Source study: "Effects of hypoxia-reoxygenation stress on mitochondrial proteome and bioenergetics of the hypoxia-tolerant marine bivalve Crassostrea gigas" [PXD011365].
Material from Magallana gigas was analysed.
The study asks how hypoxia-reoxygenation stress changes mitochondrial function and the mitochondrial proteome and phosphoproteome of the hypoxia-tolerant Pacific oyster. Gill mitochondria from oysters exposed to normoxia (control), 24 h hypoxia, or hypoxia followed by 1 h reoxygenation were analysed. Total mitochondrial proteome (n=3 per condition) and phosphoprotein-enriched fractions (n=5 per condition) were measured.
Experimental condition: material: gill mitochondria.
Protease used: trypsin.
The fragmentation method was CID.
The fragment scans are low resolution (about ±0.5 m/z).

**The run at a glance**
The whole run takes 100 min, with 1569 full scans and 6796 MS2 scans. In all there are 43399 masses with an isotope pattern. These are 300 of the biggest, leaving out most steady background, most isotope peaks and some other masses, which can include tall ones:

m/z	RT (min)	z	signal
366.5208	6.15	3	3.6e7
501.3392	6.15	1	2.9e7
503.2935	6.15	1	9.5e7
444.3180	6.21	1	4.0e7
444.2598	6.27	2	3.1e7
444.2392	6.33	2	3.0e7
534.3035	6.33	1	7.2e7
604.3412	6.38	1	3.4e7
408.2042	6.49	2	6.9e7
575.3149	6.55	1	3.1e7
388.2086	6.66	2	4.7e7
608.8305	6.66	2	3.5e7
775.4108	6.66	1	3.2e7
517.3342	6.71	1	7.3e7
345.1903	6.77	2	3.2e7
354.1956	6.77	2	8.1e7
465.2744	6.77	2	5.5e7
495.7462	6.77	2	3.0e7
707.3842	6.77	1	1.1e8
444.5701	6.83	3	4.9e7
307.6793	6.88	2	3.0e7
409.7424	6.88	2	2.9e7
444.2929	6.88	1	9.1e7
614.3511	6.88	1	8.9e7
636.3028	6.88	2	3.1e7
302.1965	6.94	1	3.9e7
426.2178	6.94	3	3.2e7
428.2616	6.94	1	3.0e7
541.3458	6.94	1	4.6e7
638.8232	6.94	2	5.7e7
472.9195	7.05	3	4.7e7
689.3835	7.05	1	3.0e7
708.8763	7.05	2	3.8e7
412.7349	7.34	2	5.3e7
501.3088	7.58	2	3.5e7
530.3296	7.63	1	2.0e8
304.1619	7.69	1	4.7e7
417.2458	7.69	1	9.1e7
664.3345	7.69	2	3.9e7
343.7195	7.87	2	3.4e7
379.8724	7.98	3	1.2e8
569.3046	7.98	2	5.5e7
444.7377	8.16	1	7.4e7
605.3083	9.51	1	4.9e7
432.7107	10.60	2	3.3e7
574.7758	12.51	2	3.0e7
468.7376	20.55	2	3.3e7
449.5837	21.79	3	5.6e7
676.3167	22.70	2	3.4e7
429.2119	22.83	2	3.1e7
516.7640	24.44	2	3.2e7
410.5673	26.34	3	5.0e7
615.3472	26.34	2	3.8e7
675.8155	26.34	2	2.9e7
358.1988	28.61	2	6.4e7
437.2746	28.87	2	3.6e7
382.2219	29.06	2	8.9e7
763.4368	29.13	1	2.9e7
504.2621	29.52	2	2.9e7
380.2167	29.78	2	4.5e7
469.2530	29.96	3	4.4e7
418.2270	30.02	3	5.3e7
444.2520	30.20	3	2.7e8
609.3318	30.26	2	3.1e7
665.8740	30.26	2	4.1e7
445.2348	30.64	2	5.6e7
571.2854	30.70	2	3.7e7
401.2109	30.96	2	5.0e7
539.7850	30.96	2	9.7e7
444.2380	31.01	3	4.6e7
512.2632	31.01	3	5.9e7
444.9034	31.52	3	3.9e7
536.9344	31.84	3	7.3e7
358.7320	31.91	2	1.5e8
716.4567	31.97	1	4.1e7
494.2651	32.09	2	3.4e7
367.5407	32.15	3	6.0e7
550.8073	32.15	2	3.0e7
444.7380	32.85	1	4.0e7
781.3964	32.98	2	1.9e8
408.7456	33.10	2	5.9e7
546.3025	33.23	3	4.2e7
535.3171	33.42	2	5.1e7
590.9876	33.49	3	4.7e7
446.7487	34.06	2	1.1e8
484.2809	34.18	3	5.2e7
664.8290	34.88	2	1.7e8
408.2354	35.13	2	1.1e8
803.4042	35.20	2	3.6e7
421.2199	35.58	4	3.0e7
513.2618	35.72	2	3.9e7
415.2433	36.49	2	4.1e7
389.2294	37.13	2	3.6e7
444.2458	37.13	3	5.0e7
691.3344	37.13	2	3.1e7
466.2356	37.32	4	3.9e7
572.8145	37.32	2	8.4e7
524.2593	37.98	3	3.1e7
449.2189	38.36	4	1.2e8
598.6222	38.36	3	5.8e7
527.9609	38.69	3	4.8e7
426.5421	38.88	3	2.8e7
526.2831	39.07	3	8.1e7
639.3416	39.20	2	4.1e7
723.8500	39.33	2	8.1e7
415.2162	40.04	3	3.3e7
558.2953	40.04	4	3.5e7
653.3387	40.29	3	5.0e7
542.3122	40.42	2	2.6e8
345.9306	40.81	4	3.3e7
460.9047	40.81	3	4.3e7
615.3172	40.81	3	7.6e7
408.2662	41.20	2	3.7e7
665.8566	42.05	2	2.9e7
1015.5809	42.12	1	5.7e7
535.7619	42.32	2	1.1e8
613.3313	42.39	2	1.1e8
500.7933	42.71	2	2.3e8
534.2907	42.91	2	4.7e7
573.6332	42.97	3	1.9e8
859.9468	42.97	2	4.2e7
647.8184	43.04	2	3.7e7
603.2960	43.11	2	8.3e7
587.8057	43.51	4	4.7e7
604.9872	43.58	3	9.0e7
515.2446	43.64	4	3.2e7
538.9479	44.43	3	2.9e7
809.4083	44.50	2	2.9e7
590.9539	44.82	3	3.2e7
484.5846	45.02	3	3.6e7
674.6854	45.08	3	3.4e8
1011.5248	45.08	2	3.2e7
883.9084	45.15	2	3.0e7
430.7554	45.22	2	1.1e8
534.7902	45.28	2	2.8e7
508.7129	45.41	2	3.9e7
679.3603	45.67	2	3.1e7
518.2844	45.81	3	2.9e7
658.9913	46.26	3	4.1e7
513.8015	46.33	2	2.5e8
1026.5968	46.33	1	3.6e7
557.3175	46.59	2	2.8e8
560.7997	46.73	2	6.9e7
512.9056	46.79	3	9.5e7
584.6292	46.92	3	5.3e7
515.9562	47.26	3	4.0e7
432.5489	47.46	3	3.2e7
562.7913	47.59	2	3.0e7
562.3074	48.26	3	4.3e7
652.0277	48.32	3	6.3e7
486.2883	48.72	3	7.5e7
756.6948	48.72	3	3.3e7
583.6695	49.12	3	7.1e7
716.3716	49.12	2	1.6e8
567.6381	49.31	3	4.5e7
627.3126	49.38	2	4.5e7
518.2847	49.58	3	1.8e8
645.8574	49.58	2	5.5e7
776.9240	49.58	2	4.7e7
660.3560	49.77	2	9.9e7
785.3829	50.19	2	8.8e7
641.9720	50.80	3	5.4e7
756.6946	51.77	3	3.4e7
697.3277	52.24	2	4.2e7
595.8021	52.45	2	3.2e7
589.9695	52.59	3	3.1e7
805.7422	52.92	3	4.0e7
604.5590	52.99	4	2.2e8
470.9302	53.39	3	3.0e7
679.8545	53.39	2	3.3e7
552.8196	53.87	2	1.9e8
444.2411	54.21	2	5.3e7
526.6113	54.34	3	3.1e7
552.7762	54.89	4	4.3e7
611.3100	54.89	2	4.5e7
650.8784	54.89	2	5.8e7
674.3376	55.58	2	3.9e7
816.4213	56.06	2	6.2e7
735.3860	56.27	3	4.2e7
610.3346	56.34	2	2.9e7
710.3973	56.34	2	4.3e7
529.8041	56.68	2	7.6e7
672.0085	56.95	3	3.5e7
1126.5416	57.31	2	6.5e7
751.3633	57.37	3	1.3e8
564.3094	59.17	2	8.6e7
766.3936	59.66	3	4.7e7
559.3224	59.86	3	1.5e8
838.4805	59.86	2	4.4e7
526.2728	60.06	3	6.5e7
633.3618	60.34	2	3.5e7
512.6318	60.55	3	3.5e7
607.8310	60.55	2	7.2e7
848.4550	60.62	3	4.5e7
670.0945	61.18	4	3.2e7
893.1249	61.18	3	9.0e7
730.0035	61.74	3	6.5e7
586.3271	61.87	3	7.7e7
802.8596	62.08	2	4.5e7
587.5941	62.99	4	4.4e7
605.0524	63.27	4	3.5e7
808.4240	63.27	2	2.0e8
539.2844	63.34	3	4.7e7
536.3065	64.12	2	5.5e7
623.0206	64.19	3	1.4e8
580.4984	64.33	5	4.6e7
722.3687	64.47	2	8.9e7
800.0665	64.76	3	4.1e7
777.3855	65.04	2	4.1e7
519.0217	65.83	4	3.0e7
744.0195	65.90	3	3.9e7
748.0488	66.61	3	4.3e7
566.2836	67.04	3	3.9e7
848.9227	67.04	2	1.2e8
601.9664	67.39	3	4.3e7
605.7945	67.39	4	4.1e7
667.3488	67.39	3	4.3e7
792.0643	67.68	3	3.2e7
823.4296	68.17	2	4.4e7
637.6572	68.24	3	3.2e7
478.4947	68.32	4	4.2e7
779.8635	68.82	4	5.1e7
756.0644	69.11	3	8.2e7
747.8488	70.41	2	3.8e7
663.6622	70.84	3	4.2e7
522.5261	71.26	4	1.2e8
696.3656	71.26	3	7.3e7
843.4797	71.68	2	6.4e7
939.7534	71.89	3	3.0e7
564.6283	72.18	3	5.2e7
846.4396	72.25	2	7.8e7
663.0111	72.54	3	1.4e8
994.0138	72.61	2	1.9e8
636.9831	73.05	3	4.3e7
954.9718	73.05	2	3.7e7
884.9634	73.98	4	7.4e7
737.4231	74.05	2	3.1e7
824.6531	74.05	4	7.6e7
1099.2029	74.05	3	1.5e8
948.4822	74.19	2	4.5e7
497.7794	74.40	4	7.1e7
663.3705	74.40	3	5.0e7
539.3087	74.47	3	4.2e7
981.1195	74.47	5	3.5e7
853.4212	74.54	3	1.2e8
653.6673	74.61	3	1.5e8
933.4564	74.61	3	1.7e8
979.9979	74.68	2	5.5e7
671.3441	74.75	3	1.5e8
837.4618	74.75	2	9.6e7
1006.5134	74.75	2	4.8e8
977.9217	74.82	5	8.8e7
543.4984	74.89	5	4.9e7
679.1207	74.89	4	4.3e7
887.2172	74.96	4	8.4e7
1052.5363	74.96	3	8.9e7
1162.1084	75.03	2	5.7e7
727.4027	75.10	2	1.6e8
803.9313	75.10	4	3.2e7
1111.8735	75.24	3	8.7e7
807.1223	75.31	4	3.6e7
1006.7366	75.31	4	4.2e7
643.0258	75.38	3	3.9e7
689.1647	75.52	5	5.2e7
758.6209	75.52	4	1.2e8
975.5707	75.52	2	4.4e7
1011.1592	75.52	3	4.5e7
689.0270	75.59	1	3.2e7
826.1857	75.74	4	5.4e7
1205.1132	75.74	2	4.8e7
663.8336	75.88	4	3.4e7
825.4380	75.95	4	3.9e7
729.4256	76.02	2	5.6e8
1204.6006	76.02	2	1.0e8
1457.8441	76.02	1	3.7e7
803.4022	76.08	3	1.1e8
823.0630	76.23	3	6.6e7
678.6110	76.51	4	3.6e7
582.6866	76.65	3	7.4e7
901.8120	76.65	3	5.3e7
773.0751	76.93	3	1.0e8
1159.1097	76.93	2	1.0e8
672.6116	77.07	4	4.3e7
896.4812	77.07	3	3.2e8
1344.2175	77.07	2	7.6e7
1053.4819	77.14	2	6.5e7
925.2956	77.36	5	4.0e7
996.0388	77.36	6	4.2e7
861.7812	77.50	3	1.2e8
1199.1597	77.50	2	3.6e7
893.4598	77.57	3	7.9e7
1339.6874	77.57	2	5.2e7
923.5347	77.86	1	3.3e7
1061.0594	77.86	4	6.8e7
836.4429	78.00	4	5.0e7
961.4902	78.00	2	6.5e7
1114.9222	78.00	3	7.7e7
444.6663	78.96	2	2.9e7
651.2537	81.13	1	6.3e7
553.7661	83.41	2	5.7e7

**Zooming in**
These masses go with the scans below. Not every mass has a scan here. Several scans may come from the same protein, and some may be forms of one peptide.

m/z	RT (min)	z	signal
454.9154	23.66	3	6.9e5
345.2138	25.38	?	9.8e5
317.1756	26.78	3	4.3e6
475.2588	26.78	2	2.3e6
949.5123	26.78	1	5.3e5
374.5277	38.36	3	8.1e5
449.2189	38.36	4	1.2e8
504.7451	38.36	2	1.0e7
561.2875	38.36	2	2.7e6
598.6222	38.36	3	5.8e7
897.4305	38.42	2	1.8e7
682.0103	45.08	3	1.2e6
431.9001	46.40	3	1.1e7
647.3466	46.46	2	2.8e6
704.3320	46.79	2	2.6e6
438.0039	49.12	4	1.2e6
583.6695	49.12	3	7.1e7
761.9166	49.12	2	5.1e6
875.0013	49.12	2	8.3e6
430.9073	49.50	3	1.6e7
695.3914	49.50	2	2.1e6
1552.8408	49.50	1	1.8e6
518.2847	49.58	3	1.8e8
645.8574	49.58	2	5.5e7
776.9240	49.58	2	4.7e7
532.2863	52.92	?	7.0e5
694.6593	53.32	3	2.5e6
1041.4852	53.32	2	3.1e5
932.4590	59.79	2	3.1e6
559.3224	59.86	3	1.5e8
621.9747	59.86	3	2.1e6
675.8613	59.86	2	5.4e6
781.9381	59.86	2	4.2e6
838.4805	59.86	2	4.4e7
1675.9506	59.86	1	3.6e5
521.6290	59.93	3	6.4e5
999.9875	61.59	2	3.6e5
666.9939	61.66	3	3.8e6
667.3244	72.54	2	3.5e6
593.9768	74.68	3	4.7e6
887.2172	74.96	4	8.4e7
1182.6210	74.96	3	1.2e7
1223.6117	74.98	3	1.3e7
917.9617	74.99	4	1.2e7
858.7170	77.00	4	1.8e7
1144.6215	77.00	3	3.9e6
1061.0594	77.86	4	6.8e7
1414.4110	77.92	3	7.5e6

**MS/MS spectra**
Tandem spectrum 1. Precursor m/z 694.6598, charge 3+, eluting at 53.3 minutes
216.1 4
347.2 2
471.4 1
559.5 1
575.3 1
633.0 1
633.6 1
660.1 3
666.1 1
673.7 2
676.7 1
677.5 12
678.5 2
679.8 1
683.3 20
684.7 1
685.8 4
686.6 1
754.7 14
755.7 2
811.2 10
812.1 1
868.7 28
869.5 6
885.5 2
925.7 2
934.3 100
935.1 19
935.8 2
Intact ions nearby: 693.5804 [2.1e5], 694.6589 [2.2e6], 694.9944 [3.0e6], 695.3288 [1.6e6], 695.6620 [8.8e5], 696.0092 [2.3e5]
Matches:
1) SQMDIDQFYNEHQVTVK | confident
Protein: RNA helicase (CGI_10014473, K1QT21, Magallana gigas)
Explained peaks:
| m/z | ion |
|---|---|
| 216.1 | b2 |
| 677.5 | b11-H2O^2 |
| 754.7 | b12^2 or y12^2 |
| 811.2 | y13^2 |
| 868.7 | y14^2 or b14^2 |
| 934.3 | y15^2 |

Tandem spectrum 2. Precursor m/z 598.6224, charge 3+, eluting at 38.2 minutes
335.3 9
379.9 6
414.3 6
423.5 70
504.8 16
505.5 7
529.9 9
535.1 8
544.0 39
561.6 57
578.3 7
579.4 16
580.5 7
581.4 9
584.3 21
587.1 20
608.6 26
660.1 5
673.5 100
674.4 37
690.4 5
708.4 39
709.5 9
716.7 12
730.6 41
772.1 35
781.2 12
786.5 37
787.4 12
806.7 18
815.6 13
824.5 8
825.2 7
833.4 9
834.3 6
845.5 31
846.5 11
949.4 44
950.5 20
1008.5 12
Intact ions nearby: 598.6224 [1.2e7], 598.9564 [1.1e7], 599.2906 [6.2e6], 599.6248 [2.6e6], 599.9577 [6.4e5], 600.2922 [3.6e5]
Matches:
1) TREGNDLYHEMITSK | confident
Protein: ATP synthase subunit beta (A0A8W8M9U1, Magallana gigas)
Explained peaks:
| m/z | ion |
|---|---|
| 335.3 | y3 |
| 414.3 | y7-H2O^2 |
| 423.5 | y7^2 |
| 504.8 | y8^2 |
| 544.0 | b9^2 |
| 561.6 | y9^2 |
| 579.4 | y5 |
| 580.5 | y5+i |
| 608.6 | b10^2 |
| 690.4 | y6-H2O |
| 708.4 | y6 |
| 709.5 | y6+i |
| 730.6 | b12^2 |
| 781.2 | b13^2 |
| 786.5 | b7 |
| 787.4 | b7+i |
| 815.6 | b14-H2O^2 |
| 824.5 | b14^2 |
| 845.5 | y7 |
| 846.5 | y7+i |
| 949.4 | b8 |
| 950.5 | b8+i |
| 1008.5 | y8 |

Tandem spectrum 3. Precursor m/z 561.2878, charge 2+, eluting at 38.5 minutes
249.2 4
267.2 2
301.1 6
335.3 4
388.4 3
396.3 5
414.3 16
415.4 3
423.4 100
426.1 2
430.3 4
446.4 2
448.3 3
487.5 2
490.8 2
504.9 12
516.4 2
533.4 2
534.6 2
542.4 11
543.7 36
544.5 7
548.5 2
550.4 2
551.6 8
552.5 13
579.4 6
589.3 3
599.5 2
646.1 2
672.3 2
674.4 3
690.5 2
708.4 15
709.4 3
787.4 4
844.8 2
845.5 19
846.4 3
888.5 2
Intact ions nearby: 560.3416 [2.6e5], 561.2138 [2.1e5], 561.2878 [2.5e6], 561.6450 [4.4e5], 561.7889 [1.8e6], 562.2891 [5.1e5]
Compared with scan 2, the neutral mass is about 672.28 Da lighter. The two peak together, so the shorter may have broken off the longer in the ion source. Shared peaks include that scan's y3, y5, y6, y7, y7^2 and y8^2.
Matches:
1) LYHEMITSK | confident
Protein: ATP synthase subunit beta (A0A8W8M9U1, Magallana gigas)
Explained peaks:
| m/z | ion |
|---|---|
| 249.2 | a2 |
| 335.3 | y3 |
| 396.3 | b3-H2O |
| 414.3 | b3 |
| 415.4 | b3+i |
| 423.4 | y7^2 |
| 430.3 | y4-H2O |
| 448.3 | y4 |
| 504.9 | y8^2 |
| 552.5 | prec-H2O^2 |
| 579.4 | y5 |
| 674.4 | b5 |
| 708.4 | y6 |
| 709.4 | y6+i |
| 787.4 | b6 |
| 845.5 | y7 |
| 846.4 | y7+i |
| 888.5 | b7 |

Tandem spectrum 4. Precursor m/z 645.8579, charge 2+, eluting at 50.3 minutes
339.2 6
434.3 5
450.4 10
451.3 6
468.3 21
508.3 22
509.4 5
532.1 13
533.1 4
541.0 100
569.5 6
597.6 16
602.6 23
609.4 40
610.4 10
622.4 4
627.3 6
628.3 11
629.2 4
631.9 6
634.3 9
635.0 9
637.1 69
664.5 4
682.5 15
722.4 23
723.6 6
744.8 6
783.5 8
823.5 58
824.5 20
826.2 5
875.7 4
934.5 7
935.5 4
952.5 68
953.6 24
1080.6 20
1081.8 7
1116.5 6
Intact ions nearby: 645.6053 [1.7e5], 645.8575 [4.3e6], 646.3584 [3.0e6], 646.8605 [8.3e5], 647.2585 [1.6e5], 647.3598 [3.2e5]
Matches:
1) PLKETITGFER | confident
Protein: ATP synthase subunit beta (A0A8W8M9U1, Magallana gigas)
Explained peaks:
| m/z | ion |
|---|---|
| 339.2 | b3 |
| 434.3 | y3-NH3 |
| 450.4 | b4-H2O |
| 468.3 | b4 |
| 508.3 | y4 |
| 509.4 | y4+i |
| 532.1 | y9-H2O^2 |
| 541.0 | y9^2 |
| 569.5 | b5 |
| 597.6 | y10^2 |
| 609.4 | y5 |
| 610.4 | y5+i |
| 637.1 | prec-H2O^2 |
| 664.5 | b6-H2O |
| 682.5 | b6 |
| 722.4 | y6 |
| 723.6 | y6+i |
| 783.5 | b7 |
| 823.5 | y7 |
| 824.5 | y7+i |
| 934.5 | y8-H2O |
| 952.5 | y8 |
| 953.6 | y8+i |
| 1080.6 | y9 |
| 1081.8 | y9+i |
| 1116.5 | b10 |

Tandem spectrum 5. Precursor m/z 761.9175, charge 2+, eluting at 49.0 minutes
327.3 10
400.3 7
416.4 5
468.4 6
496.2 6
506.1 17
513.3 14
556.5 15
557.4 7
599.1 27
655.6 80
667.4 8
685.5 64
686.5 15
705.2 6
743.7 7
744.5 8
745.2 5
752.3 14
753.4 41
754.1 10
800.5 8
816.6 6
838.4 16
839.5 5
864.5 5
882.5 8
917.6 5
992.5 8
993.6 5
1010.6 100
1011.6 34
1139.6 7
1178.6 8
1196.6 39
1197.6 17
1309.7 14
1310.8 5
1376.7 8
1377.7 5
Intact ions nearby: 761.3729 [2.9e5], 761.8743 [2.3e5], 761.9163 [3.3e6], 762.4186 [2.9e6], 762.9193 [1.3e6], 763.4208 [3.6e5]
Matches:
1) NVIGEPIDERGPVK | confident
Protein: ATP synthase subunit beta (A0A8W8M9U1, Magallana gigas)
Explained peaks:
| m/z | ion |
|---|---|
| 327.3 | b3 |
| 400.3 | y4 |
| 496.2 | b5-NH3 |
| 506.1 | y9^2 |
| 513.3 | b5 |
| 556.5 | y5 |
| 557.4 | y5+i |
| 599.1 | y11^2 |
| 655.6 | y12^2 |
| 667.4 | y6-H2O |
| 685.5 | y6 |
| 686.5 | y6+i |
| 705.2 | y13^2 |
| 753.4 | prec-H2O^2 |
| 800.5 | y7 |
| 838.4 | b8 |
| 839.5 | b8+i |
| 992.5 | y9-H2O |
| 1010.6 | y9 |
| 1011.6 | y9+i |
| 1139.6 | y10 |
| 1178.6 | y11-H2O |
| 1196.6 | y11 |
| 1197.6 | y11+i |
| 1309.7 | y12 |
| 1310.8 | y12+i |
| 1376.7 | b13 |
| 1377.7 | b13+i |

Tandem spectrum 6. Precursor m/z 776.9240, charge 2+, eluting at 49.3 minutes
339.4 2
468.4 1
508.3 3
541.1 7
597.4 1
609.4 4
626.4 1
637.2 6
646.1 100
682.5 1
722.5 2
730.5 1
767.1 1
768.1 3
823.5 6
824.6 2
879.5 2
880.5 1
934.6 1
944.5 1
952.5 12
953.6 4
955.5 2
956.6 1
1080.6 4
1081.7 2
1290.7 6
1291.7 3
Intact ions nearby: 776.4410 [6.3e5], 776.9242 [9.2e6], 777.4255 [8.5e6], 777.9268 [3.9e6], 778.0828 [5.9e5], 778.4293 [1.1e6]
Relative to scan 4, this peptide measures about 262.13 Da heavier. The two peak together, so the shorter may have broken off the longer in the ion source. The peaks in common include that scan's y4, y5, y6, y7, y8, y9 and y9^2. Moved by the same mass: that scan's b4 to 730.5 (b6 here).
Matches:
1) YVPLKETITGFER | confident
Protein: ATP synthase subunit beta (A0A8W8M9U1, Magallana gigas)
Explained peaks:
| m/z | ion |
|---|---|
| 508.3 | y4 |
| 541.1 | y9^2 |
| 609.4 | y5 |
| 637.2 | y11-H2O^2 |
| 646.1 | y11^2 |
| 722.5 | y6 |
| 730.5 | b6 |
| 768.1 | prec-H2O^2 |
| 823.5 | y7 |
| 824.6 | y7+i |
| 952.5 | y8 |
| 953.6 | y8+i |
| 1080.6 | y9 |
| 1081.7 | y9+i |
| 1290.7 | y11 |
| 1291.7 | y11+i |

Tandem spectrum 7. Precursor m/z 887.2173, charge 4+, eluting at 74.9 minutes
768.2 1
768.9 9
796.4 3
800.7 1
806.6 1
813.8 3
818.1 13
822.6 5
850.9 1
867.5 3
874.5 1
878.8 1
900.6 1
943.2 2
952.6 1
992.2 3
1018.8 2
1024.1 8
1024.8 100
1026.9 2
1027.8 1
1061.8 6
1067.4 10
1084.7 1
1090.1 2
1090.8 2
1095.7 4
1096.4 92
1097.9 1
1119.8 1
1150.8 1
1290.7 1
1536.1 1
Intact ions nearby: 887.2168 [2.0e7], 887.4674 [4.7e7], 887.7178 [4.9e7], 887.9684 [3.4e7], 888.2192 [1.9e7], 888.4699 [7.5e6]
Matches:
1) FLSQPFQVAEVFTGQEGKYVPLKETITGFER | fairly confident
Protein: ATP synthase subunit beta (A0A8W8M9U1, Magallana gigas)
Explained peaks:
| m/z | ion |
|---|---|
| 867.5 | y23^3 |
| 992.2 | y26^3 |
| 1026.9 | y18^2 |

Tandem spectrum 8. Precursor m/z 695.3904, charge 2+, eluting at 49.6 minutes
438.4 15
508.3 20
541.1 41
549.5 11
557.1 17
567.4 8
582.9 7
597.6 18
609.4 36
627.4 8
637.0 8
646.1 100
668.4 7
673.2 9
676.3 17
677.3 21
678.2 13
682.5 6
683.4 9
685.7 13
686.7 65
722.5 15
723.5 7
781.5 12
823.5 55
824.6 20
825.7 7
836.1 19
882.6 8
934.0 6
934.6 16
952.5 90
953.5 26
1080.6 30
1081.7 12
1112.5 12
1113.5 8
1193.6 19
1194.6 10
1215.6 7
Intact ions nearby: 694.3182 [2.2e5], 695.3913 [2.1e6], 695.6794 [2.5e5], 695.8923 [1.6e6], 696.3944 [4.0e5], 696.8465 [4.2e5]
Compared with scan 4, this peptide measures about 99.07 Da heavier. The peaks in common include that scan's y4, y5, y6, y7, y8, y9, y9^2 and y10^2. Moved by the same mass: scan 4's b3 to 438.4 (b4 here), b4 to 567.4 (b5 here), b5 to 668.4 (b6 here), b6 to 781.5 (b7 here), b7 to 882.6 (b8 here).
Matches:
1) VPLKETITGFER | confident
Protein: ATP synthase subunit beta (A0A8W8M9U1, Magallana gigas)
Explained peaks:
| m/z | ion |
|---|---|
| 438.4 | b4 |
| 508.3 | y4 |
| 541.1 | y9^2 |
| 549.5 | b5-H2O |
| 567.4 | b5 |
| 597.6 | y10^2 |
| 609.4 | y5 |
| 646.1 | y11^2 |
| 668.4 | b6 |
| 686.7 | prec-H2O^2 |
| 722.5 | y6 |
| 723.5 | y6+i |
| 781.5 | b7 |
| 823.5 | y7 |
| 824.6 | y7+i |
| 882.6 | b8 |
| 934.6 | y8-H2O |
| 952.5 | y8 |
| 953.5 | y8+i |
| 1080.6 | y9 |
| 1081.7 | y9+i |
| 1193.6 | y10 |
| 1194.6 | y10+i |
| 1215.6 | b11 |

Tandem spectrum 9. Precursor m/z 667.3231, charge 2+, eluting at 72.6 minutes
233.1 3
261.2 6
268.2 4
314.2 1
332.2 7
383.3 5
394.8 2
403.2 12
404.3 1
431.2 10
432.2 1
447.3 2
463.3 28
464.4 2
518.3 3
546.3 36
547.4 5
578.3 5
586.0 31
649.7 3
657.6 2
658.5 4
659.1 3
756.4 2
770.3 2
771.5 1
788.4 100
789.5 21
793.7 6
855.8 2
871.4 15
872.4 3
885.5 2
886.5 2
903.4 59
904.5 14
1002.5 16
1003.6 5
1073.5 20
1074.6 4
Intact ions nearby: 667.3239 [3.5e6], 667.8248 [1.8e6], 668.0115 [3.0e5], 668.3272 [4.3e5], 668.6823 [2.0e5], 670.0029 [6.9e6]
Matches:
1) YPAVDPLDSNSR | confident
Protein: ATP synthase subunit beta (A0A8W8M9U1, Magallana gigas)
Explained peaks:
| m/z | ion |
|---|---|
| 233.1 | a2 |
| 261.2 | b2 |
| 314.2 | b3-H2O |
| 332.2 | b3 |
| 394.8 | y7^2 |
| 403.2 | a4 |
| 431.2 | b4 |
| 432.2 | b4+i |
| 463.3 | y4 |
| 464.4 | y4+i |
| 518.3 | a5 |
| 546.3 | b5 |
| 547.4 | b5+i |
| 578.3 | y5 |
| 586.0 | y11^2 |
| 658.5 | prec-H2O^2 |
| 756.4 | b7 |
| 788.4 | y7 |
| 789.5 | y7+i |
| 871.4 | b8 |
| 872.4 | b8+i |
| 885.5 | y8-H2O |
| 903.4 | y8 |
| 904.5 | y8+i |
| 1002.5 | y9 |
| 1003.6 | y9+i |
| 1073.5 | y10 |
| 1074.6 | y10+i |

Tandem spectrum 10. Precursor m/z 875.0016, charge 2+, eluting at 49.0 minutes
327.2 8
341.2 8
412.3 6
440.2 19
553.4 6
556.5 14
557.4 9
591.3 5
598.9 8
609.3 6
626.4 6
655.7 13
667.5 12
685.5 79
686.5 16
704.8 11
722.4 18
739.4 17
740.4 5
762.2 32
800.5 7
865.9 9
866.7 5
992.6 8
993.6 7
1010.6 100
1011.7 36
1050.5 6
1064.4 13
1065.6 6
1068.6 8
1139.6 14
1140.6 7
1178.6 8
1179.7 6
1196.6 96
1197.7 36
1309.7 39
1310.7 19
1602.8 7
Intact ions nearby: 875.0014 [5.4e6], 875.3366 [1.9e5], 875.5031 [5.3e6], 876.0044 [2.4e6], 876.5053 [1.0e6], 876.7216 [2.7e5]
Relative to scan 5, this peptide measures about 226.17 Da heavier. The two peak together, so the shorter may have broken off the longer in the ion source. The peaks in common include that scan's y7, y9, y10, y11, y11^2, y12, y12^2 and y13^2. Shifted by that mass: that scan's b3 to 553.4 (b5 here), b5 to 739.4 (b7 here), b8 to 1064.4 (b10 here), b13 to 1602.8 (b15 here).
Matches:
1) IINVIGEPIDERGPVK | confident
Protein: ATP synthase subunit beta (A0A8W8M9U1, Magallana gigas)
Explained peaks:
| m/z | ion |
|---|---|
| 341.2 | b3 |
| 412.3 | a4 |
| 440.2 | b4 |
| 553.4 | b5 |
| 556.5 | y5 |
| 598.9 | y11^2 |
| 655.7 | y12^2 |
| 667.5 | y6-H2O |
| 685.5 | y6 |
| 686.5 | y6+i |
| 704.8 | y13^2 |
| 722.4 | b7-NH3 |
| 739.4 | b7 |
| 740.4 | b7+i |
| 762.2 | y14^2 |
| 800.5 | y7 |
| 865.9 | prec-H2O^2 |
| 992.6 | y9-H2O |
| 1010.6 | y9 |
| 1011.7 | y9+i |
| 1064.4 | b10 |
| 1065.6 | b10+i |
| 1139.6 | y10 |
| 1140.6 | y10+i |
| 1178.6 | y11-H2O |
| 1179.7 | y11-H2O+i |
| 1196.6 | y11 |
| 1197.7 | y11+i |
| 1309.7 | y12 |
| 1310.7 | y12+i |
| 1602.8 | b15 |

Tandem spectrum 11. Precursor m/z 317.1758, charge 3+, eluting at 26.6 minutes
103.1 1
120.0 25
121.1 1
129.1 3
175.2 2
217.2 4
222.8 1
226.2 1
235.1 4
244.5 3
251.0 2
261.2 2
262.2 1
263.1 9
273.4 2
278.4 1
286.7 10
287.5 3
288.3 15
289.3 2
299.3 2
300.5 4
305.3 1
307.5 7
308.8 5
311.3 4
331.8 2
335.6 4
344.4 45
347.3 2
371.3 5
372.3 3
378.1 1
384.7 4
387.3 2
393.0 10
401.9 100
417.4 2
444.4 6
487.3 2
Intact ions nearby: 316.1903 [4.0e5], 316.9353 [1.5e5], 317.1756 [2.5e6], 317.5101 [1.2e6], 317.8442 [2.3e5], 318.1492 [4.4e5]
Matches:
1) FDDKGVLR | confident
Protein: phosphoenolpyruvate carboxykinase (GTP) (A0A8W8KGE8, Magallana gigas)
Explained peaks:
| m/z | ion |
|---|---|
| 120.0 | immonium F |
| 175.2 | y1 |
| 235.1 | a2 |
| 263.1 | b2 |
| 286.7 | y5^2 |
| 288.3 | y2 |
| 344.4 | y6^2 |
| 393.0 | y7-H2O^2 |
| 401.9 | y7^2 |
| 444.4 | y4 |

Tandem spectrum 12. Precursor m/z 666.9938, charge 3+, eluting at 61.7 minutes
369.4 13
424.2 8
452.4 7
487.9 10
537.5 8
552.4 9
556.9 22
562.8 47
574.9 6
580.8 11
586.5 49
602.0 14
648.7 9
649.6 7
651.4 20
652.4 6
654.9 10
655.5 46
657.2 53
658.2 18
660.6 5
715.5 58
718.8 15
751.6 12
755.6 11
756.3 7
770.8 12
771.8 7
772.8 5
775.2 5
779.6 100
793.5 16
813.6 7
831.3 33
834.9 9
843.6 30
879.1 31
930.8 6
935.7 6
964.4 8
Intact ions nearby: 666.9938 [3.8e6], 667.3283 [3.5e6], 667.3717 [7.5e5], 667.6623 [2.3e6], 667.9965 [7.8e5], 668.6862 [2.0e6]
Matches:
1) ELAQQVQEVANDFGHASR | confident
Protein: RNA helicase (CGI_10014473, K1QT21, Magallana gigas)
Explained peaks:
| m/z | ion |
|---|---|
| 424.2 | b4-H2O |
| 487.9 | y9^2 |
| 537.5 | y10^2 |
| 552.4 | b5-H2O |
| 562.8 | y15^3 |
| 586.5 | y16^3 |
| 602.0 | y11^2 |
| 651.4 | b6-H2O |
| 715.5 | y13^2 |
| 756.3 | b14-H2O^2 |
| 779.6 | y14^2 |
| 843.6 | y15^2 |
| 879.1 | y16^2 |
| 935.7 | y17^2 |

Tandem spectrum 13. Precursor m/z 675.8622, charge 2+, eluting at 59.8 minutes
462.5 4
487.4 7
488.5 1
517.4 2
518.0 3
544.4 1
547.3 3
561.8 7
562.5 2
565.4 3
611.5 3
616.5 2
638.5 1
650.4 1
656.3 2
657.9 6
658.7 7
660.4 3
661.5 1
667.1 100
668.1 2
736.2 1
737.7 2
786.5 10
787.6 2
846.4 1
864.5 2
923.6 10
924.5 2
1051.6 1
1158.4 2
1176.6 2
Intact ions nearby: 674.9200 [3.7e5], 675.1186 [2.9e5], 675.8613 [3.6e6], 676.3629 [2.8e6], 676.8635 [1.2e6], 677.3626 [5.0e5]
Matches:
1) EVAQHLGENVVR | confident
Protein: ATP synthase subunit beta (A0A8W8M9U1, Magallana gigas)
Explained peaks:
| m/z | ion |
|---|---|
| 462.5 | y8^2 |
| 487.4 | y4 |
| 488.5 | y4+i |
| 517.4 | y9-H2O^2 |
| 547.3 | b5-H2O |
| 561.8 | y10^2 |
| 565.4 | b5 |
| 611.5 | y11^2 |
| 656.3 | y6-NH3 |
| 660.4 | b6-H2O |
| 667.1 | prec-H2O^2 |
| 786.5 | y7 |
| 787.6 | y7+i |
| 846.4 | b8-H2O |
| 864.5 | b8 |
| 923.6 | y8 |
| 924.5 | y8+i |
| 1176.6 | b11 |

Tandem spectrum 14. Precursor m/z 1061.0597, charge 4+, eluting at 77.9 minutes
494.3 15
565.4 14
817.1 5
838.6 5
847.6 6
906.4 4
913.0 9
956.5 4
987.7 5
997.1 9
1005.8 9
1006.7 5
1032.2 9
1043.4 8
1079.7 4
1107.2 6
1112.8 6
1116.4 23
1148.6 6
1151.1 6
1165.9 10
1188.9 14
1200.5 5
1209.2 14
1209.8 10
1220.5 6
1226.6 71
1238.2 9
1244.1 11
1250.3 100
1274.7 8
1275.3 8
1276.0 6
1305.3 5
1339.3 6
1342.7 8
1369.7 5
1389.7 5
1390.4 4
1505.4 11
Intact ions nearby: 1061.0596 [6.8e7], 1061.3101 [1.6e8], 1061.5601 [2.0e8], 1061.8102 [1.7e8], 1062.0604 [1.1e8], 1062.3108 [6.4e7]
Matches:
1) TDTVLPIHAEAPAFTEMSVEQEVLETGIKVVDLLAPYSK | confident
Protein: ATP synthase subunit beta (A0A8W8M9U1, Magallana gigas)
Explained peaks:
| m/z | ion |
|---|---|
| 494.3 | y4 |
| 565.4 | y5 |
| 817.1 | y15^2 |
| 847.6 | b16^2 |
| 906.4 | y8 |
| 913.0 | b17^2 |
| 956.5 | b18^2 |
| 997.1 | b19-H2O^2 |
| 1005.8 | y9 or b19^2 |
| 1032.2 | y28^3 |
| 1112.8 | b31^3 |
| 1116.4 | y20^2 |
| 1148.6 | b11 |
| 1151.1 | b32^3 |
| 1165.9 | y21^2 |
| 1188.9 | b33^3 |
| 1209.2 | y22^2 |
| 1226.6 | b34^3 |
| 1238.2 | y34^3 |
| 1250.3 | b35^3 |
| 1274.7 | y23^2 |
| 1276.0 | y35^3 |
| 1305.3 | b24^2 |
| 1339.3 | y24^2 |
| 1342.7 | y37^3 |
| 1369.7 | b25^2 |
| 1389.7 | y25^2 |
| 1505.4 | b28^2 |

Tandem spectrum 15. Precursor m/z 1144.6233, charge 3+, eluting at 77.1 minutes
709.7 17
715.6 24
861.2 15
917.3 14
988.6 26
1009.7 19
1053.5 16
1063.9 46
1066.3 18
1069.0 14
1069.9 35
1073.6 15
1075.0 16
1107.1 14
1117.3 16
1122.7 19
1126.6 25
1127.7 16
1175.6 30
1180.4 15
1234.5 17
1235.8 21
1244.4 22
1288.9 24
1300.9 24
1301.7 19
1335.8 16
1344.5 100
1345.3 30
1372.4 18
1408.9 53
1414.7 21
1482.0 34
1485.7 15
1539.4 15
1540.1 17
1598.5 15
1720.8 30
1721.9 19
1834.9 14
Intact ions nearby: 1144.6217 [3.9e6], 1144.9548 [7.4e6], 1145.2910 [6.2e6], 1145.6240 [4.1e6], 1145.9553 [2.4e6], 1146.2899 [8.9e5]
Matches:
1) ILQDFKSLQDIIAILGMDELSEEDKLTVVR | confident
Protein: ATP synthase subunit beta (A0A8W8M9U1, Magallana gigas)
Explained peaks:
| m/z | ion |
|---|---|
| 709.7 | y12^2 |
| 715.6 | y6 |
| 861.2 | y15^2 |
| 917.3 | y16^2 |
| 988.6 | y26^3 |
| 1009.7 | y18^2 |
| 1066.3 | y19^2 |
| 1073.6 | b9 |
| 1107.1 | y29^3 |
| 1122.7 | y20^2 |
| 1175.6 | y10 |
| 1180.4 | y21^2 |
| 1244.4 | y22^2 |
| 1288.9 | y11 |
| 1300.9 | y23^2 |
| 1344.5 | y24^2 |
| 1414.7 | b12 |
| 1482.0 | y26^2 |
| 1485.7 | b13 |
| 1539.4 | y27^2 |
| 1720.8 | y15 |
| 1721.9 | y15+i |

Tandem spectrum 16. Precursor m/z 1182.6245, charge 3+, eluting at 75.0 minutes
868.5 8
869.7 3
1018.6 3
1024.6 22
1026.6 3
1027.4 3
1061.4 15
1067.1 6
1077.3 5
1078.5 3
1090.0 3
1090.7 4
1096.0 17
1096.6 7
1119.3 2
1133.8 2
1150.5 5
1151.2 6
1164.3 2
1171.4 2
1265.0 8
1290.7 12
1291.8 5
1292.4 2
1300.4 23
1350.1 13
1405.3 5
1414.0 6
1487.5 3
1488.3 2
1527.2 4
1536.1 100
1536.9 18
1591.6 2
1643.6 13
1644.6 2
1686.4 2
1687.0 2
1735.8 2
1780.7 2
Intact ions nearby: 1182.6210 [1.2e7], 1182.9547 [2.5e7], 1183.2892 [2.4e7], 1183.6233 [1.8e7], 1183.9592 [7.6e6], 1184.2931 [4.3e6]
Matches:
1) FLSQPFQVAEVFTGQEGKYVPLKETITGFER | fairly confident
Protein: ATP synthase subunit beta (A0A8W8M9U1, Magallana gigas)
Explained peaks:
| m/z | ion |
|---|---|
| 1018.6 | b9 |
| 1024.6 | y27^3 |
| 1026.6 | y18^2 |
| 1067.1 | y28^3 |
| 1077.3 | y19^2 |
| 1096.0 | y29^3 |
| 1150.5 | y20^2 |
| 1265.0 | y22^2 |
| 1290.7 | y11 |
| 1291.8 | y11+i |
| 1300.4 | y23^2 |
| 1350.1 | y24^2 |
| 1414.0 | y25^2 |
| 1487.5 | y26^2 |
| 1536.1 | y27^2 |
| 1643.6 | y29^2 |
| 1686.4 | b30^2 |

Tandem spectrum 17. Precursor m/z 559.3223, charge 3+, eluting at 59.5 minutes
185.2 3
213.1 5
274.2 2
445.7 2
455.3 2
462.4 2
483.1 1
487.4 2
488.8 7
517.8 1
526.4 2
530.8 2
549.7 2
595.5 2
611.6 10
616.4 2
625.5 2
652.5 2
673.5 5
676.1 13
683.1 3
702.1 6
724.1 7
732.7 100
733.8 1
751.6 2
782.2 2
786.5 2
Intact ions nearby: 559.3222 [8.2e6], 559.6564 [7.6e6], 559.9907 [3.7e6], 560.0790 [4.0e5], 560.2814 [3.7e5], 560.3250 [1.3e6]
Compared with scan 13, this peptide measures about 325.24 Da heavier. The two peak together, so the shorter may have broken off the longer in the ion source. Recurring here: scan 13's y7, y8^2 and y11^2.
Matches:
1) LVLEVAQHLGENVVR | confident
Protein: ATP synthase subunit beta (A0A8W8M9U1, Magallana gigas)
Explained peaks:
| m/z | ion |
|---|---|
| 185.2 | a2 |
| 462.4 | y8^2 |
| 488.8 | y13^3 |
| 611.6 | y11^2 |
| 673.5 | y6 |
| 676.1 | y12^2 |
| 702.1 | b13^2 |
| 732.7 | y13^2 |
| 751.6 | b14^2 |
| 782.2 | y14^2 |
| 786.5 | y7 |

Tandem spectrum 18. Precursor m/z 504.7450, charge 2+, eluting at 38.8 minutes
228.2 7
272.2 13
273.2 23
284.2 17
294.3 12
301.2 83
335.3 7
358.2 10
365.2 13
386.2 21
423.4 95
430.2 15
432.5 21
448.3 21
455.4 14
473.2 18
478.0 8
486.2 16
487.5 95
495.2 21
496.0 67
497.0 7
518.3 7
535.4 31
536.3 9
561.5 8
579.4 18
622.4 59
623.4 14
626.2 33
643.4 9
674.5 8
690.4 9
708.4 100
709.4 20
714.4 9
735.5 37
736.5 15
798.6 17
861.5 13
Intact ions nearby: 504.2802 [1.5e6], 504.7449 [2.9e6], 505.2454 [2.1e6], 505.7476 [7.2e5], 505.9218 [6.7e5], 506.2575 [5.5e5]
Compared with scan 3, this peptide measures about 113.09 Da lighter. The two peak together, so the shorter may have broken off the longer in the ion source. Shared peaks include scan 3's y3, y4, y5, y6 and y7^2. Moved by the same mass: scan 3's b3 to 301.2 (b2 here), b6 to 674.5 (b5 here).
Matches:
1) YHEMITSK | confident
Protein: ATP synthase subunit beta (A0A8W8M9U1, Magallana gigas)
Explained peaks:
| m/z | ion |
|---|---|
| 273.2 | a2 |
| 301.2 | b2 |
| 335.3 | y3 |
| 423.4 | y7^2 |
| 430.2 | b3 |
| 448.3 | y4 |
| 496.0 | prec-H2O^2 |
| 579.4 | y5 |
| 674.5 | b5 |
| 690.4 | y6-H2O |
| 708.4 | y6 |
| 709.4 | y6+i |

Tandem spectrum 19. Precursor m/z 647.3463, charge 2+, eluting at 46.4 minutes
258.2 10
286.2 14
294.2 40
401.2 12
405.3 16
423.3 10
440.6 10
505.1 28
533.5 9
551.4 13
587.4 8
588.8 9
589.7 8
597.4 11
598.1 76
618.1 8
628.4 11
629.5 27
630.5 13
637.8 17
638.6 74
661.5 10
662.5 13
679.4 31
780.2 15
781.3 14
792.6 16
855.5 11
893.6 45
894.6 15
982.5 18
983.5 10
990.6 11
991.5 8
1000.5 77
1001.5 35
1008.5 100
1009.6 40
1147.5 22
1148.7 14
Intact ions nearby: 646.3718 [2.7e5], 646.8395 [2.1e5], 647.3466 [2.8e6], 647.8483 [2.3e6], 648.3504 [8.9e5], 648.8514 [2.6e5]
Matches:
1) VWDTIQKEFK | confident
Protein: Tetraspanin (CGI_10010785, K1QBC6, Magallana gigas)
Explained peaks:
| m/z | ion |
|---|---|
| 258.2 | a2 |
| 286.2 | b2 |
| 294.2 | y2 |
| 401.2 | b3 |
| 405.3 | y3-H2O |
| 423.3 | y3 |
| 505.1 | y8^2 |
| 551.4 | y4 |
| 587.4 | a5 |
| 588.8 | y9-H2O^2 |
| 597.4 | b5-H2O |
| 598.1 | y9^2 |
| 638.6 | prec-H2O^2 |
| 661.5 | y5-H2O |
| 679.4 | y5 |
| 792.6 | y6 |
| 893.6 | y7 |
| 894.6 | y7+i |
| 982.5 | b8-H2O |
| 990.6 | y8-H2O |
| 1000.5 | b8 |
| 1001.5 | b8+i |
| 1008.5 | y8 |
| 1009.6 | y8+i |
| 1147.5 | b9 |
| 1148.7 | b9+i |

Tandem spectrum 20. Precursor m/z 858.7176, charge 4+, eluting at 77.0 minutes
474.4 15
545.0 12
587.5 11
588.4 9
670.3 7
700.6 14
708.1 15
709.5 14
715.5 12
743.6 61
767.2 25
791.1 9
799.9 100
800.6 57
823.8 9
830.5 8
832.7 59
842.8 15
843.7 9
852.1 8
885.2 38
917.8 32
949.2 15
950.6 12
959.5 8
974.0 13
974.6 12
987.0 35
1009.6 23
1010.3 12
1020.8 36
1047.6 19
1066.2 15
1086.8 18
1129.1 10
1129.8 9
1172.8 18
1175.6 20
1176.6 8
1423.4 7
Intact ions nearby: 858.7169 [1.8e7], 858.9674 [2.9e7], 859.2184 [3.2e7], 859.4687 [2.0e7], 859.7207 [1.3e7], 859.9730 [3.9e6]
Same neutral mass as scan 15, at another charge and at about the same time. The peaks in common include scan 15's y6, y10, y12^2, y16^2, y18^2 and y19^2.
Matches:
1) ILQDFKSLQDIIAILGMDELSEEDKLTVVR | confident
Protein: ATP synthase subunit beta (A0A8W8M9U1, Magallana gigas)
Explained peaks:
| m/z | ion |
|---|---|
| 474.4 | y4 |
| 545.0 | y9^2 |
| 587.5 | y5 |
| 708.1 | b12^2 |
| 709.5 | y12^2 |
| 715.5 | y6 |
| 743.6 | b13^2 |
| 767.2 | y13^2 |
| 799.9 | b14^2 |
| 830.5 | y7 |
| 832.7 | y14^2 or b7 |
| 852.1 | y15-H2O^2 |
| 885.2 | b16^2 |
| 917.8 | y16^2 |
| 950.6 | b17^2 |
| 959.5 | y8 |
| 974.0 | y17^2 |
| 987.0 | b26^3 |
| 1009.6 | y18^2 |
| 1020.8 | b27^3 |
| 1066.2 | y19^2 |
| 1086.8 | b29^3 |
| 1129.1 | b20^2 |
| 1172.8 | b21^2 |
| 1175.6 | y10 |
| 1176.6 | y10+i |
| 1423.4 | b25^2 |

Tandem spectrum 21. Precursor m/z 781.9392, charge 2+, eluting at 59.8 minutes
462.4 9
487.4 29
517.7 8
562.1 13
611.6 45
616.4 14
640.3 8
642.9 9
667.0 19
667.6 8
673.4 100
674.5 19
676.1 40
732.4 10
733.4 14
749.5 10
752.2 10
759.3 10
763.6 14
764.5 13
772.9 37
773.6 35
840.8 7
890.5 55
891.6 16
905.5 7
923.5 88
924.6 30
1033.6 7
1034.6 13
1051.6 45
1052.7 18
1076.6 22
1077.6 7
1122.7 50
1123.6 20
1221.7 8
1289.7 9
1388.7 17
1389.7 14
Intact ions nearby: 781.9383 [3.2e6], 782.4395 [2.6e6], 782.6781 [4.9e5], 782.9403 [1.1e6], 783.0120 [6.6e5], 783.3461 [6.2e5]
Against scan 17, this peptide measures about 113.08 Da lighter. The two peak together, so the shorter may have broken off the longer in the ion source. The peaks in common include scan 17's y6, y8^2, y11^2, y12^2 and y13^2.
Matches:
1) VLEVAQHLGENVVR | confident
Protein: ATP synthase subunit beta (A0A8W8M9U1, Magallana gigas)
Explained peaks:
| m/z | ion |
|---|---|
| 462.4 | y8^2 |
| 487.4 | y4 |
| 562.1 | y10^2 |
| 611.6 | y11^2 |
| 616.4 | y5 |
| 640.3 | b6 |
| 667.0 | y12-H2O^2 |
| 673.4 | y6 |
| 674.5 | y6+i |
| 676.1 | y12^2 |
| 732.4 | y13^2 |
| 749.5 | a7 |
| 772.9 | prec-H2O^2 |
| 890.5 | b8 |
| 891.6 | b8+i |
| 905.5 | y8-H2O |
| 923.5 | y8 |
| 924.6 | y8+i |
| 1033.6 | y9-H2O |
| 1034.6 | y9-NH3 |
| 1051.6 | y9 |
| 1052.7 | y9+i |
| 1076.6 | b10 |
| 1077.6 | b10+i |
| 1122.7 | y10 |
| 1123.6 | y10+i |
| 1221.7 | y11 |
| 1289.7 | b12 |
| 1388.7 | b13 |
| 1389.7 | b13+i |

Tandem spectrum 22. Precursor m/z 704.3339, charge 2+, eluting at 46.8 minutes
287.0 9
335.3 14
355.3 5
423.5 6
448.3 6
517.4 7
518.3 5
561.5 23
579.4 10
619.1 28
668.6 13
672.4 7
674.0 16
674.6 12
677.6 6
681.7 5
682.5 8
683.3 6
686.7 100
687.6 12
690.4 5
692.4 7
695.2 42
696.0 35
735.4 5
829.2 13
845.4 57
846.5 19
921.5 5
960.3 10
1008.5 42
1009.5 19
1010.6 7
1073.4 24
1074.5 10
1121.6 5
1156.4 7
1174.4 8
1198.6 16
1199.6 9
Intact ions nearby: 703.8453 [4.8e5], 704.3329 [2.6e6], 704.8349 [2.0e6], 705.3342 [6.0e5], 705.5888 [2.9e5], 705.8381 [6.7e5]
Against scan 3, this peptide measures about 286.09 Da heavier. Recurring here: scan 3's y3, y4, y5 and y7. Moved by the same mass: that scan's b5 to 960.3 (b8 here), b6 to 1073.4 (b9 here), b7 to 1174.4 (b10 here).
Matches:
1) GNDLYHEMITSK | confident
Protein: ATP synthase subunit beta (A0A8W8M9U1, Magallana gigas)
Explained peaks:
| m/z | ion |
|---|---|
| 287.0 | b3 |
| 335.3 | y3 |
| 448.3 | y4 |
| 561.5 | y9^2 |
| 579.4 | y5 |
| 619.1 | y10^2 |
| 690.4 | y6-H2O |
| 695.2 | prec-H2O^2 |
| 829.2 | b7 |
| 845.4 | y7 |
| 846.5 | y7+i |
| 960.3 | b8 |
| 1008.5 | y8 |
| 1009.5 | y8+i |
| 1073.4 | b9 |
| 1074.5 | b9+i |
| 1121.6 | y9 |
| 1156.4 | b10-H2O |
| 1174.4 | b10 |

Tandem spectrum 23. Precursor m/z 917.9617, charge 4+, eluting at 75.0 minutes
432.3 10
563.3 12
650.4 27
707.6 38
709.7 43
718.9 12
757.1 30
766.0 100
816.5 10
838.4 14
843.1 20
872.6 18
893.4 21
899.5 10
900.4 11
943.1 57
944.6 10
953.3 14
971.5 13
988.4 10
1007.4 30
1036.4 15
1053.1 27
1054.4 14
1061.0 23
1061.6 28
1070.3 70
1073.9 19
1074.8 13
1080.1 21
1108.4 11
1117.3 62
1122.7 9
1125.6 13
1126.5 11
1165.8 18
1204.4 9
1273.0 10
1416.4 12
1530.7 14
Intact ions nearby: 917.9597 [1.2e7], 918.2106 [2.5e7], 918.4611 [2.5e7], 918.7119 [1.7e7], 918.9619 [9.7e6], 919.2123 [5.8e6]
Matches:
1) FTQAGSEVSALLGRIPSAVGYQPTLATDMGSMQER | confident
Protein: ATP synthase subunit beta (A0A8W8M9U1, Magallana gigas)
Explained peaks:
| m/z | ion |
|---|---|
| 432.3 | y3 |
| 563.3 | y4 |
| 650.4 | y5 |
| 707.6 | y6 |
| 709.7 | b14^2 |
| 718.9 | y13^2 |
| 766.0 | b15^2 |
| 838.4 | y7 |
| 893.4 | b18^2 or y16^2 |
| 953.3 | y8 |
| 971.5 | b20^2 |
| 1036.4 | y9-H2O |
| 1053.1 | b21^2 |
| 1054.4 | y9 |
| 1061.0 | y20-H2O^2 |
| 1070.3 | y20^2 |
| 1108.4 | y10-NH3 or b22-H2O^2 |
| 1117.3 | b22^2 |
| 1125.6 | y10 |
| 1165.8 | b23^2 |
| 1204.4 | b12 or y22^2 |
| 1273.0 | b25^2 |
| 1416.4 | b28^2 or y27-H2O^2 |
| 1530.7 | b15 |

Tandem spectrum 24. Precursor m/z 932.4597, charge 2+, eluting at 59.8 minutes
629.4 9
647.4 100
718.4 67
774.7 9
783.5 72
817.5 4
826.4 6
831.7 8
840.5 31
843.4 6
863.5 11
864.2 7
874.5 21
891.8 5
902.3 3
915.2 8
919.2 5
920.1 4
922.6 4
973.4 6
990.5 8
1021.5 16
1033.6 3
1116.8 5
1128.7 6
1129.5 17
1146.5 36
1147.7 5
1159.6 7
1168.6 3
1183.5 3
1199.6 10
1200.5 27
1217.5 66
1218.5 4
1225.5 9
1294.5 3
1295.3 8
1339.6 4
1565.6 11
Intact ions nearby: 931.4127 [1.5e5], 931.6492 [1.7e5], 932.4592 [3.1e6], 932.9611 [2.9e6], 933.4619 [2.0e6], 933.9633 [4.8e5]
Matches:
1) AINPENGFFGVAPGTNMK | confident
Protein: phosphoenolpyruvate carboxykinase (GTP) (A0A8W8KGE8, Magallana gigas)
Explained peaks:
| m/z | ion |
|---|---|
| 629.4 | y6-H2O |
| 647.4 | y6 |
| 718.4 | y7 |
| 774.7 | y15-H2O^2 or y15-NH3^2 |
| 783.5 | y15^2 |
| 817.5 | y8 |
| 826.4 | b8-NH3 |
| 840.5 | y16^2 |
| 843.4 | b8 |
| 874.5 | y9 |
| 973.4 | b9-NH3 |
| 990.5 | b9 |
| 1021.5 | y10 |
| 1129.5 | b11-NH3 |
| 1146.5 | b11 |
| 1168.6 | y11 |
| 1199.6 | b12-H2O |
| 1200.5 | b12-NH3 |
| 1217.5 | b12 |
| 1218.5 | b12+i |
| 1225.5 | y12 |
| 1339.6 | y13 |
| 1565.6 | y15 |

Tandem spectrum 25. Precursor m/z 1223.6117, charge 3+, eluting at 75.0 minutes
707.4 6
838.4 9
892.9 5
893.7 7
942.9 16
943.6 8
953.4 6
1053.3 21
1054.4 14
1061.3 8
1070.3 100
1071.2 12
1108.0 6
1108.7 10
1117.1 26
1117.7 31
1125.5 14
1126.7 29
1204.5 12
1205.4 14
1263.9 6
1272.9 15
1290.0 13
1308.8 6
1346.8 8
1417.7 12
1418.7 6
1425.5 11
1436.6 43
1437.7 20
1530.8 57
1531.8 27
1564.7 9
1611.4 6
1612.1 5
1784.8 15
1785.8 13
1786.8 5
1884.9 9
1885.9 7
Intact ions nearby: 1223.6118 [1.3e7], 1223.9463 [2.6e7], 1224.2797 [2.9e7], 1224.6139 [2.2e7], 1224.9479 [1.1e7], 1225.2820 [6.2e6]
Same neutral mass as scan 23, in a different charge state and at about the same time. Recurring here: scan 23's b22^2, b25^2, y6, y7, y8, y9, y10 and y20^2.
Matches:
1) FTQAGSEVSALLGRIPSAVGYQPTLATDMGSMQER | fairly confident
Protein: ATP synthase subunit beta (A0A8W8M9U1, Magallana gigas)
Explained peaks:
| m/z | ion |
|---|---|
| 707.4 | y6 |
| 838.4 | y7 |
| 892.9 | y16^2 |
| 893.7 | b18^2 |
| 942.9 | b19^2 or y17^2 |
| 953.4 | y8 |
| 1053.3 | b21^2 |
| 1054.4 | y9 |
| 1070.3 | y20^2 |
| 1108.0 | b22-H2O^2 |
| 1117.1 | b22^2 |
| 1125.5 | y10 |
| 1126.7 | y21^2 |
| 1204.5 | b12 or y22^2 |
| 1272.9 | b25^2 |
| 1290.0 | y24^2 |
| 1417.7 | b14 |
| 1418.7 | b14+i |
| 1425.5 | y27^2 |
| 1436.6 | y13 |
| 1437.7 | y13+i |
| 1530.8 | b15 |
| 1531.8 | b15+i |
| 1564.7 | y14 |
| 1611.4 | y31^2 |
| 1784.8 | y16 |
| 1785.8 | y16+i |
| 1884.9 | b19 |
| 1885.9 | b19+i |

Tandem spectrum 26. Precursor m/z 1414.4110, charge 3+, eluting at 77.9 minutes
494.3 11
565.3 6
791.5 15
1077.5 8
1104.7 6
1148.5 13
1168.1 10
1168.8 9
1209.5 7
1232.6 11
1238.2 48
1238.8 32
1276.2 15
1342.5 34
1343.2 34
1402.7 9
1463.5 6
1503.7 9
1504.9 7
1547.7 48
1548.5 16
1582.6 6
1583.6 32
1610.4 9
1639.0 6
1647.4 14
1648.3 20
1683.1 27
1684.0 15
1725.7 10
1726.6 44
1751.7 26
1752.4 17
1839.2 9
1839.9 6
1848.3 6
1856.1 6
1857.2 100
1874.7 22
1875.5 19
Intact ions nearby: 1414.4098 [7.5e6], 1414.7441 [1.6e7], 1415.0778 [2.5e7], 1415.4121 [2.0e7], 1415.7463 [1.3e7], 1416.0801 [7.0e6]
The same neutral mass as scan 14, in a different charge state and at about the same time. The peaks in common include scan 14's b11, y4, y5, y22^2, y34^3 and y37^3.
Matches:
1) TDTVLPIHAEAPAFTEMSVEQEVLETGIKVVDLLAPYSK | fairly confident
Protein: ATP synthase subunit beta (A0A8W8M9U1, Magallana gigas)
Explained peaks:
| m/z | ion |
|---|---|
| 494.3 | y4 |
| 565.3 | y5 |
| 791.5 | y7 |
| 1077.5 | b10 |
| 1104.7 | y10 |
| 1148.5 | b11 |
| 1168.1 | y32^3 |
| 1209.5 | y22^2 |
| 1232.6 | y11 |
| 1238.2 | y34^3 |
| 1342.5 | y37^3 |
| 1402.7 | y13 |
| 1503.7 | y14 |
| 1504.9 | y14+i |
| 1547.7 | y28^2 |
| 1582.6 | y29^2 |
| 1647.4 | y30^2 |
| 1683.1 | y31^2 |
| 1725.7 | b32^2 |
| 1751.7 | y32^2 |
| 1839.2 | b34^2 |
| 1874.7 | b35^2 |

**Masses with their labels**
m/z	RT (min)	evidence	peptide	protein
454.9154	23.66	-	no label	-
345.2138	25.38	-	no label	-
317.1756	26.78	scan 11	FDDKGVLR	phosphoenolpyruvate carboxykinase (GTP) (A0A8W8KGE8)
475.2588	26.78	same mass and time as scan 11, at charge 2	FDDKGVLR	phosphoenolpyruvate carboxykinase (GTP) (A0A8W8KGE8)
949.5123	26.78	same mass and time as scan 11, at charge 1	FDDKGVLR	phosphoenolpyruvate carboxykinase (GTP) (A0A8W8KGE8)
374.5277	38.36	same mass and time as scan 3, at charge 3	LYHEMITSK	ATP synthase subunit beta (A0A8W8M9U1)
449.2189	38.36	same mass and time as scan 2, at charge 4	TREGNDLYHEMITSK	ATP synthase subunit beta (A0A8W8M9U1)
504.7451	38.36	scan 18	YHEMITSK	ATP synthase subunit beta (A0A8W8M9U1)
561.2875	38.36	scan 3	LYHEMITSK	ATP synthase subunit beta (A0A8W8M9U1)
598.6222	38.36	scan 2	TREGNDLYHEMITSK	ATP synthase subunit beta (A0A8W8M9U1)
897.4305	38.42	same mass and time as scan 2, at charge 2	TREGNDLYHEMITSK	ATP synthase subunit beta (A0A8W8M9U1)
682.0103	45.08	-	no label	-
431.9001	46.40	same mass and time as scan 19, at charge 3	VWDTIQKEFK	Tetraspanin (K1QBC6)
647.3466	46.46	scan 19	VWDTIQKEFK	Tetraspanin (K1QBC6)
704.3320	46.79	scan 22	GNDLYHEMITSK	ATP synthase subunit beta (A0A8W8M9U1)
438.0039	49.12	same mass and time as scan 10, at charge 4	IINVIGEPIDERGPVK	ATP synthase subunit beta (A0A8W8M9U1)
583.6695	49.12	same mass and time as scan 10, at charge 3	IINVIGEPIDERGPVK	ATP synthase subunit beta (A0A8W8M9U1)
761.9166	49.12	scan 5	NVIGEPIDERGPVK	ATP synthase subunit beta (A0A8W8M9U1)
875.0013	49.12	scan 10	IINVIGEPIDERGPVK	ATP synthase subunit beta (A0A8W8M9U1)
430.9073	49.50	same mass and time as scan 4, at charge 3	PLKETITGFER	ATP synthase subunit beta (A0A8W8M9U1)
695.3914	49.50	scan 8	VPLKETITGFER	ATP synthase subunit beta (A0A8W8M9U1)
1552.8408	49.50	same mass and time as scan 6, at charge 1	YVPLKETITGFER	ATP synthase subunit beta (A0A8W8M9U1)
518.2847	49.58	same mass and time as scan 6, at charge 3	YVPLKETITGFER	ATP synthase subunit beta (A0A8W8M9U1)
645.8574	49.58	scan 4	PLKETITGFER	ATP synthase subunit beta (A0A8W8M9U1)
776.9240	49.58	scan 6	YVPLKETITGFER	ATP synthase subunit beta (A0A8W8M9U1)
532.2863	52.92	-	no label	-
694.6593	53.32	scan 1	SQMDIDQFYNEHQVTVK	RNA helicase (K1QT21)
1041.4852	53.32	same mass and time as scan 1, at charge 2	SQMDIDQFYNEHQVTVK	RNA helicase (K1QT21)
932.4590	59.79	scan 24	AINPENGFFGVAPGTNMK	phosphoenolpyruvate carboxykinase (GTP) (A0A8W8KGE8)
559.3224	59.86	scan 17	LVLEVAQHLGENVVR	ATP synthase subunit beta (A0A8W8M9U1)
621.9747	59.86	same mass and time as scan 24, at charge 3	AINPENGFFGVAPGTNMK	phosphoenolpyruvate carboxykinase (GTP) (A0A8W8KGE8)
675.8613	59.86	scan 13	EVAQHLGENVVR	ATP synthase subunit beta (A0A8W8M9U1)
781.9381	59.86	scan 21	VLEVAQHLGENVVR	ATP synthase subunit beta (A0A8W8M9U1)
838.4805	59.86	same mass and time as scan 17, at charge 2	LVLEVAQHLGENVVR	ATP synthase subunit beta (A0A8W8M9U1)
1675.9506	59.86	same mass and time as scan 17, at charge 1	LVLEVAQHLGENVVR	ATP synthase subunit beta (A0A8W8M9U1)
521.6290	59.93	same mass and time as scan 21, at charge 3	VLEVAQHLGENVVR	ATP synthase subunit beta (A0A8W8M9U1)
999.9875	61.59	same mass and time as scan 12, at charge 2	ELAQQVQEVANDFGHASR	RNA helicase (K1QT21)
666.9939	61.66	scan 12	ELAQQVQEVANDFGHASR	RNA helicase (K1QT21)
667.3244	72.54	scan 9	YPAVDPLDSNSR	ATP synthase subunit beta (A0A8W8M9U1)
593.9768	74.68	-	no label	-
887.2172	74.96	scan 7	FLSQPFQVAEVFTGQEGKYVPLKETITGFER	ATP synthase subunit beta (A0A8W8M9U1)
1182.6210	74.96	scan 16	FLSQPFQVAEVFTGQEGKYVPLKETITGFER	ATP synthase subunit beta (A0A8W8M9U1)
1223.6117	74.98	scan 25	FTQAGSEVSALLGRIPSAVGYQPTLATDMGSMQER	ATP synthase subunit beta (A0A8W8M9U1)
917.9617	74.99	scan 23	FTQAGSEVSALLGRIPSAVGYQPTLATDMGSMQER	ATP synthase subunit beta (A0A8W8M9U1)
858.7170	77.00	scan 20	ILQDFKSLQDIIAILGMDELSEEDKLTVVR	ATP synthase subunit beta (A0A8W8M9U1)
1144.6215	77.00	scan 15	ILQDFKSLQDIIAILGMDELSEEDKLTVVR	ATP synthase subunit beta (A0A8W8M9U1)
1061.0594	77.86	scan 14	TDTVLPIHAEAPAFTEMSVEQEVLETGIKVVDLLAPYSK	ATP synthase subunit beta (A0A8W8M9U1)
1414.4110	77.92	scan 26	TDTVLPIHAEAPAFTEMSVEQEVLETGIKVVDLLAPYSK	ATP synthase subunit beta (A0A8W8M9U1)

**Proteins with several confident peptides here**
- Scans 1 and 12: 2 peptides of RNA helicase (CGI_10014473, K1QT21, Magallana gigas). These scans cover residues 102-118 and 211-228 of its 677 residues.
- Scans 2, 3, 4, 5, 6, 7, 8, 9, 10, 13, 14, 15, 16, 17, 18, 20, 21, 22, 23, 25 and 26: 17 peptides of ATP synthase subunit beta (A0A8W8M9U1, Magallana gigas). These scans cover residues 93-107, 142-196, 238-252, 309-343, 393-404, 425-454 and 461-491 of its 526 residues.
- Scans 11 and 24: 2 peptides of phosphoenolpyruvate carboxykinase (GTP) (A0A8W8KGE8, Magallana gigas). These scans cover residues 328-353 of its 634 residues.